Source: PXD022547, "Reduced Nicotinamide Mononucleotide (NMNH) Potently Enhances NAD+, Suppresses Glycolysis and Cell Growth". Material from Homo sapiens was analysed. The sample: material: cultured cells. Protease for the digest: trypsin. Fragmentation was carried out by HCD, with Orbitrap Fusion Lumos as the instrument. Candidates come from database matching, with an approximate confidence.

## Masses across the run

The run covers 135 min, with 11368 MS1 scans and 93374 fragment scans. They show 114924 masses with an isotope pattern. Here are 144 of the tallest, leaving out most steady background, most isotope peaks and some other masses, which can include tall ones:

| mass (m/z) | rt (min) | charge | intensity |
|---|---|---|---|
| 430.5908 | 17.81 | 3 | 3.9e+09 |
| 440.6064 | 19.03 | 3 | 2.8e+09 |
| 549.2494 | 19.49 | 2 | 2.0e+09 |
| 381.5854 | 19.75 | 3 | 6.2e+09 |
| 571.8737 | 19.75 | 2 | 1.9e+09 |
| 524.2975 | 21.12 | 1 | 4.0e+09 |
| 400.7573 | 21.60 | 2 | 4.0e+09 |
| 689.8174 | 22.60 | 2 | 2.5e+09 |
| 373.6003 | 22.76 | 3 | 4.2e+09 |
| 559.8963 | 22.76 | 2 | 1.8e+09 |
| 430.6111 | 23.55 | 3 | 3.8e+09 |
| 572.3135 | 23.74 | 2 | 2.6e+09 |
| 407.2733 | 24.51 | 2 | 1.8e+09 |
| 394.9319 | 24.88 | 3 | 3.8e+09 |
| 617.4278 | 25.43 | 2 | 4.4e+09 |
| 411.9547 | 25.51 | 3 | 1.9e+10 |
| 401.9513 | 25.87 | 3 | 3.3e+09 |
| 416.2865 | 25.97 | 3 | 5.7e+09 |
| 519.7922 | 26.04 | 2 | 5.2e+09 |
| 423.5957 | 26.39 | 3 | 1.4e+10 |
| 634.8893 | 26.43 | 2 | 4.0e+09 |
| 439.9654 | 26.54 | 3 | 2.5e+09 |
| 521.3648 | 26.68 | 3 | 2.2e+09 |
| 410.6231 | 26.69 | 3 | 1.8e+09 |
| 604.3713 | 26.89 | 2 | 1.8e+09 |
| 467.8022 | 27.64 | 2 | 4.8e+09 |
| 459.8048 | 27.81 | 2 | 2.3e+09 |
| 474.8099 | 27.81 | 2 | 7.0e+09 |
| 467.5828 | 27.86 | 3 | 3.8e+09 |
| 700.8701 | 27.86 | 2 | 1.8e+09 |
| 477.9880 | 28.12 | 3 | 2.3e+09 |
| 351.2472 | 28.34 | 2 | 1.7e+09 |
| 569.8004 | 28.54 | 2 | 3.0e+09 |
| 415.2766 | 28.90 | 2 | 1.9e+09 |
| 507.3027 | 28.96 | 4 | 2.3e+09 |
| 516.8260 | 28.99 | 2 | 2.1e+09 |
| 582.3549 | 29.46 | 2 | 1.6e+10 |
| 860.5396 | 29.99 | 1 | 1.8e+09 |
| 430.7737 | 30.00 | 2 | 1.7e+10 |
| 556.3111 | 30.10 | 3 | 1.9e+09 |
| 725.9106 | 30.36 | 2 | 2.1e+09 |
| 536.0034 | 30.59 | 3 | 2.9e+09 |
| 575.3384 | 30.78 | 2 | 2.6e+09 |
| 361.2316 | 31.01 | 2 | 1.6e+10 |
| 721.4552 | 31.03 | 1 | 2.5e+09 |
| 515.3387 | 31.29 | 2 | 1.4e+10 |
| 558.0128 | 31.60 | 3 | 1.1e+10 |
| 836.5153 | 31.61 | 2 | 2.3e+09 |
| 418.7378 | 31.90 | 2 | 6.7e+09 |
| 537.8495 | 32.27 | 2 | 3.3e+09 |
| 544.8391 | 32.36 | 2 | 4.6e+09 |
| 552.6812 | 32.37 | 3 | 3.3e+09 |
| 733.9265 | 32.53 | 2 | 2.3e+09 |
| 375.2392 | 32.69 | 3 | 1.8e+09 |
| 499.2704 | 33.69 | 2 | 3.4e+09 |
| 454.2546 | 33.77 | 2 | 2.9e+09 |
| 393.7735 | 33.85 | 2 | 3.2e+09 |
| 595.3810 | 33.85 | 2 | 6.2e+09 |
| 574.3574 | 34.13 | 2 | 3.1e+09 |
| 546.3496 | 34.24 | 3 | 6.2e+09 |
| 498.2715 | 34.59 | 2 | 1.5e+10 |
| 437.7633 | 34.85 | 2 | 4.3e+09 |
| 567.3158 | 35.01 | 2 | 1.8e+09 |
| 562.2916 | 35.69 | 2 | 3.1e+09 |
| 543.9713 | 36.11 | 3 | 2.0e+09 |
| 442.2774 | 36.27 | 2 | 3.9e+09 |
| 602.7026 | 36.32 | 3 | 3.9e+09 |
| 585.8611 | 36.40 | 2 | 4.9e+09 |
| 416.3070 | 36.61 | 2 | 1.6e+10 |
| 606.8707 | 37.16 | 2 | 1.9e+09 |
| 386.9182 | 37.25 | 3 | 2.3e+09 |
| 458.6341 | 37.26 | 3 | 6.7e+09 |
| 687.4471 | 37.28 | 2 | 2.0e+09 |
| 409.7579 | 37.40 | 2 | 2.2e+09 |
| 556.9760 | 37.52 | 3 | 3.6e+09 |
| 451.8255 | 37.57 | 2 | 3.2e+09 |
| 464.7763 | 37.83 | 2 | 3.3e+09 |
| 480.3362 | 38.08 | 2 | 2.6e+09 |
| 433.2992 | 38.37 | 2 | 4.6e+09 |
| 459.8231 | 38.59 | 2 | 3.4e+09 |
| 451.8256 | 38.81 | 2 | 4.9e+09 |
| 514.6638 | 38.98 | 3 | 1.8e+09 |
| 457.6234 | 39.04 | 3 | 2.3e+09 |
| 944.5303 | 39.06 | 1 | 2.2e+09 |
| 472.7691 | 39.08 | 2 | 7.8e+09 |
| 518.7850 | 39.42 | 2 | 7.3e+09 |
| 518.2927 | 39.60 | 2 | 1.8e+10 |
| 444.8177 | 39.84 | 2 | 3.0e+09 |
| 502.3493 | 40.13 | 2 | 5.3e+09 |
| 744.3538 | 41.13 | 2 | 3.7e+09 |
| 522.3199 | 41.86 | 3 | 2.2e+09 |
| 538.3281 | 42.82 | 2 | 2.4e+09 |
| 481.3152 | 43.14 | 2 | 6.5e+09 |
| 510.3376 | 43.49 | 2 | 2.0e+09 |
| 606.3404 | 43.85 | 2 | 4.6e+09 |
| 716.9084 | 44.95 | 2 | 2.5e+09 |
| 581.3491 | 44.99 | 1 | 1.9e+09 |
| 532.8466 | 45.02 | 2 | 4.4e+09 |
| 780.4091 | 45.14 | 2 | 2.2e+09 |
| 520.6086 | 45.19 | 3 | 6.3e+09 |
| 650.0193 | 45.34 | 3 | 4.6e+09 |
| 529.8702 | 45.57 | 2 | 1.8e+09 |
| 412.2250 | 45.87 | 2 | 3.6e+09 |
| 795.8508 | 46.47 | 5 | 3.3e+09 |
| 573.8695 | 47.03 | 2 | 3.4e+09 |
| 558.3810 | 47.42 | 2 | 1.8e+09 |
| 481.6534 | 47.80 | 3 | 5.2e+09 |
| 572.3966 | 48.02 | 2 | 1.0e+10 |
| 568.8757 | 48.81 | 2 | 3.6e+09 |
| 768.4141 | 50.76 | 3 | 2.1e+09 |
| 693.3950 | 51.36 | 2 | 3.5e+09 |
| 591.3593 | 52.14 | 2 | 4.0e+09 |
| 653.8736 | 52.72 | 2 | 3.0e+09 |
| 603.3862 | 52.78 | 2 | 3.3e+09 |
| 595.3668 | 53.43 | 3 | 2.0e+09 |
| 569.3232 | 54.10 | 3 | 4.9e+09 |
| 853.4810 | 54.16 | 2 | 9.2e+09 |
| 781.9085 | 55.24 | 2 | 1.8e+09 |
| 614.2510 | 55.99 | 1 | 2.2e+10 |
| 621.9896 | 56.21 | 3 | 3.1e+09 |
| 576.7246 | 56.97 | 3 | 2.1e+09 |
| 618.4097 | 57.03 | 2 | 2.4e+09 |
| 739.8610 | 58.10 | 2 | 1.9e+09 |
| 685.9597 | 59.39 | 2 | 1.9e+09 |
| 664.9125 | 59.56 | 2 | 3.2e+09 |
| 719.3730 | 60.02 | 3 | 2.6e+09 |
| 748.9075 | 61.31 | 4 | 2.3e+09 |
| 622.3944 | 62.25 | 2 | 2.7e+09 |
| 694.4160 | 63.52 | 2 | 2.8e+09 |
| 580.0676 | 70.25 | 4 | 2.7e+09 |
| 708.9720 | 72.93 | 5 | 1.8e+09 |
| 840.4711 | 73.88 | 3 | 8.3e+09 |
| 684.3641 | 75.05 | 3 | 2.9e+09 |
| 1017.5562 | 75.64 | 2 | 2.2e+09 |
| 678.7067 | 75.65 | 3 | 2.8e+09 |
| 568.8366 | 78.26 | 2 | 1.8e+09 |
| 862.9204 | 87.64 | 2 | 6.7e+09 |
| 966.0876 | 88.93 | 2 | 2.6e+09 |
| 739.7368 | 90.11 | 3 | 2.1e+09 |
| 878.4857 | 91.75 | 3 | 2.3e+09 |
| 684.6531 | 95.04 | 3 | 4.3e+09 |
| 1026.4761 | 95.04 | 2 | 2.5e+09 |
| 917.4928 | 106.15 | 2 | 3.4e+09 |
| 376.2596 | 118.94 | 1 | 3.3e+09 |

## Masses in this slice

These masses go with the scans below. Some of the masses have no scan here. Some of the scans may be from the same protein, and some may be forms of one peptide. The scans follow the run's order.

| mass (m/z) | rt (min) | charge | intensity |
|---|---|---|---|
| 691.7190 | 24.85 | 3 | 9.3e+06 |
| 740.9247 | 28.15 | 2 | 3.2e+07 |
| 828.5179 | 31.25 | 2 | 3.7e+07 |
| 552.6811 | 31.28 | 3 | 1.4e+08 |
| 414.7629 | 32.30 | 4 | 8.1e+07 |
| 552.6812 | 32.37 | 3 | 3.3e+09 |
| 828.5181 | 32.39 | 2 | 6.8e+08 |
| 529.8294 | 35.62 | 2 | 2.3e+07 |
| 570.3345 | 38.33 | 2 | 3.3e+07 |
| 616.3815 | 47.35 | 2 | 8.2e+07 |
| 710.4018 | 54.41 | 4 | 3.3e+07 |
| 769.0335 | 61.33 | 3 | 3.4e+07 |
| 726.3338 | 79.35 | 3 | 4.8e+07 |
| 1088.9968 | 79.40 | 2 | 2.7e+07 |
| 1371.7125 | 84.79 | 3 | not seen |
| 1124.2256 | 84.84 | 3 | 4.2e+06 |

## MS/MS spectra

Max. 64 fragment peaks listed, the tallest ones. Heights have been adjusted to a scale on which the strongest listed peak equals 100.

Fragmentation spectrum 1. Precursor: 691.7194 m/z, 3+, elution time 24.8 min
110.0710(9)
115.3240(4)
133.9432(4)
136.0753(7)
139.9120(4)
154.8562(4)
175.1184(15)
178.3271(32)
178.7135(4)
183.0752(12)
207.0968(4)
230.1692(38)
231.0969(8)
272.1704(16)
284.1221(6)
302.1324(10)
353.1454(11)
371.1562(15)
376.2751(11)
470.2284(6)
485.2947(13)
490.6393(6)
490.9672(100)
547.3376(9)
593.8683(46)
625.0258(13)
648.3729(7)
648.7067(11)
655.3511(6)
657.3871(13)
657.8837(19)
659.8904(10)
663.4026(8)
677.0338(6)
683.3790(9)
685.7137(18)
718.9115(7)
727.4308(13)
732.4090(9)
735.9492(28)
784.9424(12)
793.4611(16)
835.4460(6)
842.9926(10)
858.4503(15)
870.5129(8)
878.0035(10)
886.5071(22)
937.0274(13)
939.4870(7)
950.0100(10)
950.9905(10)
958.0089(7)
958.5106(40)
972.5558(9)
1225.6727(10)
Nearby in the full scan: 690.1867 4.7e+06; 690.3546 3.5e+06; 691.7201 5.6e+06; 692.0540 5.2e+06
Likeliest peptide: (ac)-SATSVDQRPK(tmt)GQGNK(tmt)
Assignment confidence: firm
Not ruled out: none close
From: YTH domain-containing family protein 3 (YTHDF3, Q7Z739)
Fragment matches: b(2)-H2O (183.0752), intact tag (230.1692), b(3)-H2O (284.1221), b(3) (302.1324), b(4)-H2O (371.1562), y(1) (376.2751), b(5)-H2O (470.2284), y(3) (547.3376), y(7)++ (593.8683), y(13)+++ (625.0258), y(14)+++ (648.7067), y(4)-H2O (657.3871), y(8)-NH3++ (663.4026), parent-H2O+++ (685.7137), y(9)-NH3++ (727.4308), y(5) (732.4090), y(9)++ (735.9492), y(10)-NH3++ (784.9424), y(10)++ (793.4611), y(11)++ (842.9926), y(12)-NH3++ (878.0035), y(12)++ (886.5071), y(13)++ (937.0274), y(14)++ (972.5558)

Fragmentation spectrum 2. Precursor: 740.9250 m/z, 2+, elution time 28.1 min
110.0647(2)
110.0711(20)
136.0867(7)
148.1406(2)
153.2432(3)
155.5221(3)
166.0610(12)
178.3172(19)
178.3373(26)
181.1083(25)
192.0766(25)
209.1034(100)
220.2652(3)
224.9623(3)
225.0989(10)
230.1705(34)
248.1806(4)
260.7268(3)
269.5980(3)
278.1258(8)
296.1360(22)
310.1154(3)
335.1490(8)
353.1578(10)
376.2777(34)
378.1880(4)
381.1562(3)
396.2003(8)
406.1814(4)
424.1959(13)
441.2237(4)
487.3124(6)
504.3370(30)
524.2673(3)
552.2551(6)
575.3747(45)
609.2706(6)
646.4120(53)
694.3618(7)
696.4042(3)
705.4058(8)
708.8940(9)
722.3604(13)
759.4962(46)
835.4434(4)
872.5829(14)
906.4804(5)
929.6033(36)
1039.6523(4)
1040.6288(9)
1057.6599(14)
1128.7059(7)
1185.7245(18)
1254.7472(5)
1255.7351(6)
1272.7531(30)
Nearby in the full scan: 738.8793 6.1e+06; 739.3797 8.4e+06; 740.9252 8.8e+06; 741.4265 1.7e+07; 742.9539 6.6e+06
Likeliest peptide: AHSGAQGLLAAQK(tmt)
Assignment confidence: firm
Not ruled out: none close
From: Tyrosine--tRNA ligase, mitochondrial (YARS2, Q9Y2Z4)
Fragment matches: H immonium (110.0711), a(2) (181.1083), b(2) (209.1034), int HS (225.0989), intact tag (230.1705), b(3)-H2O (278.1258), b(3) (296.1360), b(4)-H2O (335.1490), b(4) (353.1578), y(1) (376.2777), a(5) (396.2003), b(5)-H2O (406.1814), b(5) (424.1959), y(2)-NH3 (487.3124), y(2) (504.3370), b(6) (552.2551), y(3) (575.3747), b(7) (609.2706), y(4) (646.4120), a(8) (694.3618), y(12)-H2O++ (696.4042), y(12)++ (705.4058), b(8) (722.3604), y(5) (759.4962), b(9) (835.4434), y(6) (872.5829), b(10) (906.4804), y(7) (929.6033), y(8)-NH3 (1040.6288), y(8) (1057.6599), y(9) (1128.7059), y(10) (1185.7245), y(11)-H2O (1254.7472), y(11)-NH3 (1255.7351), y(11) (1272.7531)

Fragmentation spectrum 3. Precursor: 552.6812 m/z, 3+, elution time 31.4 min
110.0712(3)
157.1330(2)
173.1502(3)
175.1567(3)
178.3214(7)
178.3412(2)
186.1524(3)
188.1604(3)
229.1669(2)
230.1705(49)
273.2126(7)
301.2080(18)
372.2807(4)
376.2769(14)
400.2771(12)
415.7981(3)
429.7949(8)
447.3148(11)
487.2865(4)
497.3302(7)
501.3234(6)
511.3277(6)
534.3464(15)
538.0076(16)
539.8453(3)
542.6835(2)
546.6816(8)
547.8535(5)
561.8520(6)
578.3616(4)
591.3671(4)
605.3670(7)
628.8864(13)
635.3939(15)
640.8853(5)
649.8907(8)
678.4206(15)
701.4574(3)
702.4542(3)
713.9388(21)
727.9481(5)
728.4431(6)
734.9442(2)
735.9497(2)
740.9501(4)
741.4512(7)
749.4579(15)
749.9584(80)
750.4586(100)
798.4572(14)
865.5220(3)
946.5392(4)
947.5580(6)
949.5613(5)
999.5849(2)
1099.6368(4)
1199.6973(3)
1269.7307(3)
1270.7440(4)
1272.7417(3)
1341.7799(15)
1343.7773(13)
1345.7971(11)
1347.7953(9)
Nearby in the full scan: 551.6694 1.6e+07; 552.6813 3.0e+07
Likeliest peptide: (tmt)-AVTK(tmt)YTSAK(tmt)
Assignment confidence: firm
Not ruled out: none close
From: Histone H2B type 1-K (H2BC12, O60814) (or a close relative)
Fragment matches: intact tag (230.1705), a(1) (273.2126), b(1) (301.2080), a(2) (372.2807), y(1) (376.2769), b(2) (400.2771), b(4)++ (429.7949), y(2) (447.3148), b(3) (501.3234), b(5)++ (511.3277), y(3) (534.3464), parent-H2O+++ (546.6816), b(6)++ (561.8520), y(6)++ (578.3616), b(7)++ (605.3670), y(7)++ (628.8864), y(4) (635.3939), b(8)++ (640.8853), y(8)++ (678.4206), y(5) (798.4572)

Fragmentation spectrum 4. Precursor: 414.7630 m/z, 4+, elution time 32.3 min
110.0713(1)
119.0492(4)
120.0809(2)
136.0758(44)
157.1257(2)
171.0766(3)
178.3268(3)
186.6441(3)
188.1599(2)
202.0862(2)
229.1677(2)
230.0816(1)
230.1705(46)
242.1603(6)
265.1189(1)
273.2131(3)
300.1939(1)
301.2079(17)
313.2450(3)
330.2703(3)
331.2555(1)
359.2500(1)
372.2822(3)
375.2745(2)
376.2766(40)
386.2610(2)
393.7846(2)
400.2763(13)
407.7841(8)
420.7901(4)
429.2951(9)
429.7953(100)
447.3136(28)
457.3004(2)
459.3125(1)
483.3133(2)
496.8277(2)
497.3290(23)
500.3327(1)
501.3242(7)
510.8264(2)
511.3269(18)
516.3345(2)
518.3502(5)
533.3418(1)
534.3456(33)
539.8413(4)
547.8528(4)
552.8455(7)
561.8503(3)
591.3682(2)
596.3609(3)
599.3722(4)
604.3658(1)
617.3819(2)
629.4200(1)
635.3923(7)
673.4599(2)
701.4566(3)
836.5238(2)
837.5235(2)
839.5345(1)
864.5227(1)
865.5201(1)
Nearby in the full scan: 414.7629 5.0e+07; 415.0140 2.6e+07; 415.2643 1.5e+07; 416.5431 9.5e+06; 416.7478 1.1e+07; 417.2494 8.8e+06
The same neutral mass as scan 3, at another charge. The peaks in common include scan 3's b(3), b(4)++, b(5)++, b(6)++, y(1), y(2), y(3) and y(4).
Likeliest peptide: (tmt)-AVTK(tmt)YTSAK(tmt)
Assignment confidence: firm
Not ruled out: none close
From: Histone H2B type 1-K (H2BC12, O60814) (or a close relative)
Fragment matches: Y immonium (136.0758), intact tag (230.1705), int YT (265.1189), a(1) (273.2131), b(1) (301.2079), y(1)-NH3 (359.2500), a(2) (372.2822), y(1) (376.2766), b(2) (400.2763), b(4)-H2O++ (420.7901), b(4)++ (429.7953), y(2) (447.3136), int TK(tmt) (459.3125), b(3)-H2O (483.3133), b(3) (501.3242), b(5)++ (511.3269), y(3)-H2O (516.3345), y(3) (534.3456), b(6)-H2O++ (552.8455), b(6)++ (561.8503), b(7)-H2O++ (596.3609), y(4)-H2O (617.3819), y(4) (635.3923)

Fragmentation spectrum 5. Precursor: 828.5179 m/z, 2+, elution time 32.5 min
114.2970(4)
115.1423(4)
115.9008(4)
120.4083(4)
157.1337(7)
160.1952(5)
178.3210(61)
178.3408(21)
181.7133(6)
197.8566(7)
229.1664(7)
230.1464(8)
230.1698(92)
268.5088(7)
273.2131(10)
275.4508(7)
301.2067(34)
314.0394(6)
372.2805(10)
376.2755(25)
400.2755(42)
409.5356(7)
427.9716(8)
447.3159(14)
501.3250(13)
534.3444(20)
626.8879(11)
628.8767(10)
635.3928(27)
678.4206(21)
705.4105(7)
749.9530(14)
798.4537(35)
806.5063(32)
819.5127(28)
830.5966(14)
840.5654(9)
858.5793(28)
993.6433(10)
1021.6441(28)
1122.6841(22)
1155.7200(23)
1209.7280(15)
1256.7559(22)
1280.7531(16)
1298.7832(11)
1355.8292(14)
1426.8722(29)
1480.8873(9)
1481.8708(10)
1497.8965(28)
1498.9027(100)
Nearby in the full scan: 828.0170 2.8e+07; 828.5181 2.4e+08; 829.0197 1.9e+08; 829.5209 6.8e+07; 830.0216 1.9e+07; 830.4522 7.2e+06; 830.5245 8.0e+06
The same neutral mass as scan 3, in a different charge state. Recurring here: scan 3's b(3), y(1), y(2), y(3), y(4), y(5), y(7)++ and y(8)++.
Likeliest peptide: (tmt)-AVTK(tmt)YTSAK(tmt)
Assignment confidence: firm
Not ruled out: none close
From: Histone H2B type 1-K (H2BC12, O60814) (or a close relative)
Fragment matches: intact tag (230.1698), a(1) (273.2131), b(1) (301.2067), a(2) (372.2805), y(1) (376.2755), b(2) (400.2755), y(2) (447.3159), b(3) (501.3250), y(3) (534.3444), y(7)++ (628.8767), y(4) (635.3928), y(8)++ (678.4206), y(5) (798.4537), parent-H2O++ (819.5127), b(4)-H2O (840.5654), b(4) (858.5793), a(5) (993.6433), b(5) (1021.6441), b(6) (1122.6841), y(6) (1155.7200), b(7) (1209.7280), y(7) (1256.7559), b(8) (1280.7531), y(8) (1355.8292)

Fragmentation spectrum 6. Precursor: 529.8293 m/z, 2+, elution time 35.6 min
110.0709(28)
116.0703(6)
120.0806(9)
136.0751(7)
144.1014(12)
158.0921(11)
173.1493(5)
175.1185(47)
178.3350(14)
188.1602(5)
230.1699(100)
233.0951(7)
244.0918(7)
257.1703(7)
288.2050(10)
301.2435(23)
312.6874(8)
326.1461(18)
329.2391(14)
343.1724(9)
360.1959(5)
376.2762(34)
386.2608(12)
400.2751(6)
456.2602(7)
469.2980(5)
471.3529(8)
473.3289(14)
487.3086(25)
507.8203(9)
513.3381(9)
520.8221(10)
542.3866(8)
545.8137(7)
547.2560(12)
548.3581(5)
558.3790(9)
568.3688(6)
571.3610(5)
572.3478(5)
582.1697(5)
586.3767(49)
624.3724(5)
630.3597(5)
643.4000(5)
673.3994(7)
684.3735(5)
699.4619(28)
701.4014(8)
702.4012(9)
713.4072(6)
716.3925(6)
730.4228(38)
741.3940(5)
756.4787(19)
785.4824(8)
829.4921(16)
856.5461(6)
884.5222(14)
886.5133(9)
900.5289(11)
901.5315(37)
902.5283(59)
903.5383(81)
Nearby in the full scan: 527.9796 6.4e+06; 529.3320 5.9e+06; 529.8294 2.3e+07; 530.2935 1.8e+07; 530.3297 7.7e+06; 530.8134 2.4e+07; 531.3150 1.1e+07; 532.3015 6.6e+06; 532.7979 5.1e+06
Likeliest peptide: (tmt)-VGTVLGQR
Assignment confidence: firm
Not ruled out: none close
From: Mitochondrial mRNA pseudouridine synthase RPUSD3 (RPUSD3, Q6P087)
Fragment matches: y(1)-NH3 (158.0921), y(1) (175.1185), intact tag (230.1699), a(1) (301.2435), b(1) (329.2391), y(3)-NH3 (343.1724), y(3) (360.1959), b(2) (386.2608), y(4)-NH3 (456.2602), b(3)-H2O (469.2980), b(3) (487.3086), parent-H2O++ (520.8221), a(4) (558.3790), b(4)-H2O (568.3688), y(5) (572.3478), b(4) (586.3767), y(6) (673.3994), b(5) (699.4619), y(7) (730.4228), b(6) (756.4787)

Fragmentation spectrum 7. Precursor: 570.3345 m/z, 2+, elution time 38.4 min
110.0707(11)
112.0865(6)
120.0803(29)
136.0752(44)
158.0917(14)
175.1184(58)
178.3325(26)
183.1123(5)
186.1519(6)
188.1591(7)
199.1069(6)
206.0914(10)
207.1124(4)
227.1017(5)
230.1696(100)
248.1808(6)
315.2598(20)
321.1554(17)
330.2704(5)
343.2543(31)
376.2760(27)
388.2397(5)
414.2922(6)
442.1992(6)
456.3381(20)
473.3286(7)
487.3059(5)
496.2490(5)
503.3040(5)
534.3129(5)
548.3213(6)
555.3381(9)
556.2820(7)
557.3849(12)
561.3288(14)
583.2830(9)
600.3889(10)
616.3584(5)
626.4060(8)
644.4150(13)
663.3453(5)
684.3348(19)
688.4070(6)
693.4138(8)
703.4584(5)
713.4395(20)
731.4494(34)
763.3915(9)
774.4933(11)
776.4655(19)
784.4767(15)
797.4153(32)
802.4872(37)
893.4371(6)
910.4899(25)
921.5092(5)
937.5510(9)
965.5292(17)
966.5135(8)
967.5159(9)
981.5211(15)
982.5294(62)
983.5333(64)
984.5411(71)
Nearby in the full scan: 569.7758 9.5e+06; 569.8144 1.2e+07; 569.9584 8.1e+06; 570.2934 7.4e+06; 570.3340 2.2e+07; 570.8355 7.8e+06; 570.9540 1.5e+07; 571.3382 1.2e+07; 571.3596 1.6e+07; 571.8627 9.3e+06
Likeliest peptide: (tmt)-LLTSSAYR
Assignment confidence: firm
Not ruled out: none close
From: ARF GTPase-activating protein GIT2 (GIT2, Q14161)
Fragment matches: R-NH3 immonium (112.0865), Y immonium (136.0752), y(1)-NH3 (158.0917), y(1) (175.1184), intact tag (230.1696), a(1) (315.2598), y(2)-NH3 (321.1554), b(1) (343.2543), b(2) (456.3381), y(4) (496.2490), b(3) (557.3849), parent-H2O++ (561.3288), y(5) (583.2830), b(4)-H2O (626.4060), b(4) (644.4150), y(6) (684.3348), a(5) (703.4584), b(5)-H2O (713.4395), b(5) (731.4494), a(6) (774.4933), b(6)-H2O (784.4767), y(7) (797.4153), b(6) (802.4872)

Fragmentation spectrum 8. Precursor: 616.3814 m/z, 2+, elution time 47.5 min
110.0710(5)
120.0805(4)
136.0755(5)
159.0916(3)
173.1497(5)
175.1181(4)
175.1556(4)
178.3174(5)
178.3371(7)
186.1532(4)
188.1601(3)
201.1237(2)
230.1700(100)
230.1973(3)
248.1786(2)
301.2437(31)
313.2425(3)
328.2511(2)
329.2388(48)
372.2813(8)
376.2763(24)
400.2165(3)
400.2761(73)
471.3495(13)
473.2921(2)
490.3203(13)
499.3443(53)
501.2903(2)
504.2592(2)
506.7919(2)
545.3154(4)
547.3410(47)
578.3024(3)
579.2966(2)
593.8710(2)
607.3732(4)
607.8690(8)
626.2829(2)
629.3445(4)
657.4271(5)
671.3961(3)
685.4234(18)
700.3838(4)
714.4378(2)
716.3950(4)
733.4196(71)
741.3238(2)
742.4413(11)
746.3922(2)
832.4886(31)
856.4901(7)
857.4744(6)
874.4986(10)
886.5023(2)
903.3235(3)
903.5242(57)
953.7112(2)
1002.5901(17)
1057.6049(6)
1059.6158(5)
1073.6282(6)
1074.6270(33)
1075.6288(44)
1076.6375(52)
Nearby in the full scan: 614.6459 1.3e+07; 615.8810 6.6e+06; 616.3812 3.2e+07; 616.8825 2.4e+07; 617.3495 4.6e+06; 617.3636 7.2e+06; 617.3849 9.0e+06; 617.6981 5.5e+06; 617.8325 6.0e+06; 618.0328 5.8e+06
Likeliest peptide: (tmt)-VAVWGNK(tmt)
Assignment confidence: firm
Not ruled out: none close
From: Glutathione S-transferase Mu 4 (GSTM4, Q03013)
Fragment matches: W immonium (159.0916), intact tag (230.1700), a(1) (301.2437), b(1) (329.2388), a(2) (372.2813), y(1) (376.2763), b(2) (400.2761), a(3) (471.3495), y(2)-NH3 (473.2921), y(2) (490.3203), b(3) (499.3443), y(3) (547.3410), parent-H2O++ (607.3732), parent-NH3++ (607.8690), a(4) (657.4271), b(4) (685.4234), y(4)-NH3 (716.3950), y(4) (733.4196), b(5) (742.4413), y(5) (832.4886), b(6) (856.4901), y(6)-NH3 (886.5023), y(6) (903.5242)

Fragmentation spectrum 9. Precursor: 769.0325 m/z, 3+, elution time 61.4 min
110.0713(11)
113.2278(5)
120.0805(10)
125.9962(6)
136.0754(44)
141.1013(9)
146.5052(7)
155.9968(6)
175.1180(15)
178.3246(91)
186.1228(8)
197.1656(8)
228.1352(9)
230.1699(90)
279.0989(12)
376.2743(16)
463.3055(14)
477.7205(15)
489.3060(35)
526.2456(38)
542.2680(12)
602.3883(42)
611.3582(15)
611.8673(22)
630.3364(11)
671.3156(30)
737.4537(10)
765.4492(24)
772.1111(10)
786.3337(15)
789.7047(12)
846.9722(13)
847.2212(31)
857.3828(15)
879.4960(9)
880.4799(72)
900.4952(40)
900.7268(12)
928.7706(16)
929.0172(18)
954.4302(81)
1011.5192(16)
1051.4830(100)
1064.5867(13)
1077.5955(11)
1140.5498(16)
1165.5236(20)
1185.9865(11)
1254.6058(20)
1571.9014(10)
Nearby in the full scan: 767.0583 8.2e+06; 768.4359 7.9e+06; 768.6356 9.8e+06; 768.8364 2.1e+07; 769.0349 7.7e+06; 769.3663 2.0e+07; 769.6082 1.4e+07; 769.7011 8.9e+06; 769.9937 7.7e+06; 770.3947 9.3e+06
Likeliest peptide: K(tmt)MLYDMENPPADEYFGR
Assignment confidence: firm
Not ruled out: none close
From: Lipoma-preferred partner (LPP, Q93052)
Fragment matches: F immonium (120.0805), Y immonium (136.0754), y(1) (175.1180), intact tag (230.1699), int YD (279.0989), y(8)++ (477.7205), b(2) (489.3060), y(9)++ (526.2456), y(4) (542.2680), b(3) (602.3883), y(5) (671.3156), a(4) (737.4537), b(4) (765.4492), y(6) (786.3337), y(7) (857.3828), b(5) (880.4799), y(8) (954.4302), b(6) (1011.5192), y(9) (1051.4830), b(7) (1140.5498), y(10) (1165.5236), b(8) (1254.6058)

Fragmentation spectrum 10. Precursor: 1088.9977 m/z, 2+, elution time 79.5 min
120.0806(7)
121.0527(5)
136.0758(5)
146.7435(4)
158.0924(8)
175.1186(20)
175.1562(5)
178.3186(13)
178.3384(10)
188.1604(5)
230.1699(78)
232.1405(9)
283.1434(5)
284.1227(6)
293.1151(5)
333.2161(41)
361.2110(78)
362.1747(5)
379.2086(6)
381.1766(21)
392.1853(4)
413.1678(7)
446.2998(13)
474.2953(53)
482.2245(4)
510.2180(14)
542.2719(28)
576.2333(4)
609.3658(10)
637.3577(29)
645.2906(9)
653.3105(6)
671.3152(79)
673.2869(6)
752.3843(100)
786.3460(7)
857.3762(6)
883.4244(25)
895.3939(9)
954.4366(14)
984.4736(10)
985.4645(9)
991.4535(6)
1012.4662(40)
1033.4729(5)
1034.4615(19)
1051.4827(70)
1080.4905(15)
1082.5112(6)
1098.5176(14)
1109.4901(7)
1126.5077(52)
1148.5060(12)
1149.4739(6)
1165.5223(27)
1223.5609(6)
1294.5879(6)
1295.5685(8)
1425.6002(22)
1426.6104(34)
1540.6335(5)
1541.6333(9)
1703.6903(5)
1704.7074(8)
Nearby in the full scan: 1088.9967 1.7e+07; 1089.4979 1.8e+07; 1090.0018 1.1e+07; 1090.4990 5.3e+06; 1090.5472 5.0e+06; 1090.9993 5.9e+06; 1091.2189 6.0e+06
Relative to scan 9, this peptide measures about 128.09 Da lighter. Shared peaks include that scan's y(1), y(4), y(5), y(6), y(7), y(8), y(9) and y(10). Moved by the same mass: that scan's b(2) to 361.2110 (b(1) here), b(3) to 474.2953 (b(2) here), b(4) to 637.3577 (b(3) here), b(5) to 752.3843 (b(4) here), b(6) to 883.4244 (b(5) here).
Likeliest peptide: (tmt)-MLYDMENPPADEYFGR
Assignment confidence: firm
Not ruled out: none close
From: Lipoma-preferred partner (LPP, Q93052)
Fragment matches: F immonium (120.0806), Y immonium (136.0758), y(1)-NH3 (158.0924), y(1) (175.1186), intact tag (230.1699), y(2) (232.1405), int PAD (284.1227), int EY (293.1151), a(1) (333.2161), b(1) (361.2110), y(3) (379.2086), int PPAD (381.1766), int PADE (413.1678), a(2) (446.2998), b(2) (474.2953), int PPADE (510.2180), y(4) (542.2719), int PADEY (576.2333), a(3) (609.3658), b(3) (637.3577), y(5)-H2O (653.3105), y(5) (671.3152), int PPADEY (673.2869), b(4) (752.3843), y(6) (786.3460), y(7) (857.3762), b(5) (883.4244), y(8) (954.4366), a(6) (984.4736), b(6) (1012.4662), y(9)-H2O (1033.4729), y(9)-NH3 (1034.4615), y(9) (1051.4827), parent-NH3++ (1080.4905), a(7) (1098.5176), b(7)-NH3 (1109.4901), b(7) (1126.5077), y(10)-NH3 (1148.5060), y(10) (1165.5223), b(8) (1223.5609), y(12) (1425.6002), y(12) 13C (1426.6104), y(13) (1540.6335), y(13) 13C (1541.6333), y(14) (1703.6903), y(14) 13C (1704.7074)

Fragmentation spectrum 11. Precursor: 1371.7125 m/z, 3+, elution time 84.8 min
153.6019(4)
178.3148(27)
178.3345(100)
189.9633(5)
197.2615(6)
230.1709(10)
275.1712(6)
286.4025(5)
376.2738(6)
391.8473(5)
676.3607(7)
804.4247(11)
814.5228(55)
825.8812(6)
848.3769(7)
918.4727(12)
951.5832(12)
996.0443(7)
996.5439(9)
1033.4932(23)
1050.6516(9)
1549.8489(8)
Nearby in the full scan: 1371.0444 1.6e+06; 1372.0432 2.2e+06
Likeliest peptide: (tmt)-GAGFNQNN(deam)GAGSENFGLGVVPVSASPSSVEVHPVLEK(tmt) at M+2
Assignment confidence: good
Not ruled out: none close
From: YTH domain-containing family protein 3 (YTHDF3, Q7Z739)
Fragment matches: intact tag (230.1709), y(1) (376.2738), b(5) (676.3607), b(6) (804.4247), y(5) (814.5228), b(7) (918.4727), y(6) (951.5832), y(17)++ (996.0443), y(17)++ 13C (996.5439), b(8) (1033.4932), y(7) (1050.6516), y(12) (1549.8489)

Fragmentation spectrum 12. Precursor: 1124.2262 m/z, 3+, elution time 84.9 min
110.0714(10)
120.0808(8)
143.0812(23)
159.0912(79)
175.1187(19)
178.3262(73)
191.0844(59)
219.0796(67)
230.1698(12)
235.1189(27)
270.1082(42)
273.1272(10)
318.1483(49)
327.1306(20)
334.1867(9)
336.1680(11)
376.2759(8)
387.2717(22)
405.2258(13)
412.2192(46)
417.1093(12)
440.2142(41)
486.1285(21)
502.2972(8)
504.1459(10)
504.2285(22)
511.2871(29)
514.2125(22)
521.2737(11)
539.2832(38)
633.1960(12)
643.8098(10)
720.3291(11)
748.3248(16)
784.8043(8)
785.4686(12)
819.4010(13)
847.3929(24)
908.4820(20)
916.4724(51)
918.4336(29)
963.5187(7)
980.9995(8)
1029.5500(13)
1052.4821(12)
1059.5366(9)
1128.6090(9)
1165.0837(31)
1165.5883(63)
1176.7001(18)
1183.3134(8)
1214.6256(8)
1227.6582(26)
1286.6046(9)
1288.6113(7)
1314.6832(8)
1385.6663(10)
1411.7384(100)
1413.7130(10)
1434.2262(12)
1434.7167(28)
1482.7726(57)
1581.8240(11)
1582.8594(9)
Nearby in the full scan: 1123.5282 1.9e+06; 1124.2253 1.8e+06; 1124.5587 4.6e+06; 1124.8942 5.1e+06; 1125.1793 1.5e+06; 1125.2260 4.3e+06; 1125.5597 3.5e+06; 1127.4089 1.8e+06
Likeliest peptide: SMVWPGDGLVPDTAEPHVAPSPTLPSTEDVIR
Assignment confidence: firm
Not ruled out: none close
From: ARF GTPase-activating protein GIT2 (GIT2, Q14161)
Fragment matches: H immonium (110.0714), W immonium (159.0912), y(1) (175.1187), a(2) (191.0844), b(2) (219.0796), int PH (235.1189), int PGD (270.1082), b(3) (318.1483), int PGDG (327.1306), int PHV (334.1867), y(3) (387.2717), int PHVA (405.2258), int PGDGL (440.2142), y(4) (502.2972), b(4) (504.2285), int PDTAE (514.2125), int PGDGLV (539.2832), y(17)++ (908.4820), y(8) (916.4724), y(9) (1029.5500), y(22)++ (1165.0837), y(22)++ 13C (1165.5883), y(23)++ (1214.6256), y(11) (1227.6582), y(12) (1314.6832), y(13) (1411.7384), y(28)++ (1434.2262), y(28)++ 13C (1434.7167), y(14) (1482.7726)

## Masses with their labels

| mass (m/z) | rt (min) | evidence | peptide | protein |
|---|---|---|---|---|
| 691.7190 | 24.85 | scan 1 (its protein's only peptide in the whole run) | (ac)-SATSVDQRPK(tmt)GQGNK(tmt) | YTHDF3 (rests on one peptide) |
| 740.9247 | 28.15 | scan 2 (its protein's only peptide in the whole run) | AHSGAQGLLAAQK(tmt) | YARS2 (rests on one peptide) |
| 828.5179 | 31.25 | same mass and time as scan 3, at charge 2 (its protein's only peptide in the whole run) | (tmt)-AVTK(tmt)YTSAK(tmt) | H2BC12 (or a close relative) (rests on one peptide) |
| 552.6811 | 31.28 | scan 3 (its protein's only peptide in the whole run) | (tmt)-AVTK(tmt)YTSAK(tmt) | H2BC12 (or a close relative) (rests on one peptide) |
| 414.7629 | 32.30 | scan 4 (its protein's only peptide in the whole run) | (tmt)-AVTK(tmt)YTSAK(tmt) | H2BC12 (or a close relative) (rests on one peptide) |
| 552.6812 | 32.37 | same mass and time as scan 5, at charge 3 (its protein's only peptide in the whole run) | (tmt)-AVTK(tmt)YTSAK(tmt) | H2BC12 (or a close relative) (rests on one peptide) |
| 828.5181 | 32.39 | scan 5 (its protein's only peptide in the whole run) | (tmt)-AVTK(tmt)YTSAK(tmt) | H2BC12 (or a close relative) (rests on one peptide) |
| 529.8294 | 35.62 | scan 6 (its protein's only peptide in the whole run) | (tmt)-VGTVLGQR | RPUSD3 (rests on one peptide) |
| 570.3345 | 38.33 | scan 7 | (tmt)-LLTSSAYR | GIT2 |
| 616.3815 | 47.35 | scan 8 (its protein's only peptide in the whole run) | (tmt)-VAVWGNK(tmt) | GSTM4 (rests on one peptide) |
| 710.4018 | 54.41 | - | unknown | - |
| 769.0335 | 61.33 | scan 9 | K(tmt)MLYDMENPPADEYFGR | LPP |
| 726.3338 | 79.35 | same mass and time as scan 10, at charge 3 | (tmt)-MLYDMENPPADEYFGR | LPP |
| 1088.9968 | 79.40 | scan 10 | (tmt)-MLYDMENPPADEYFGR | LPP |
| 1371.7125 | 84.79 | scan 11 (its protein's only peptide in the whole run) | (tmt)-GAGFNQNN(deam)GAGSENFGLGVVPVSASPSSVEVHPVLEK(tmt) at M+2 | YTHDF3 (rests on one peptide) |
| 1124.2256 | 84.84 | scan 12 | SMVWPGDGLVPDTAEPHVAPSPTLPSTEDVIR | GIT2 |

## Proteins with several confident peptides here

- Scans 1 and 11: 2 peptides of YTH domain-containing family protein 3 (YTHDF3, Q7Z739). These scans cover residues 2-16 and 361-397 of its 585 residues.
- Scans 7 and 12: 2 peptides of ARF GTPase-activating protein GIT2 (GIT2, Q14161). These scans cover residues 614-645 and 702-709 of its 759 residues.
- Scans 9 and 10: 2 peptides of Lipoma-preferred partner (LPP, Q93052). These scans cover residues 399-415 of its 612 residues.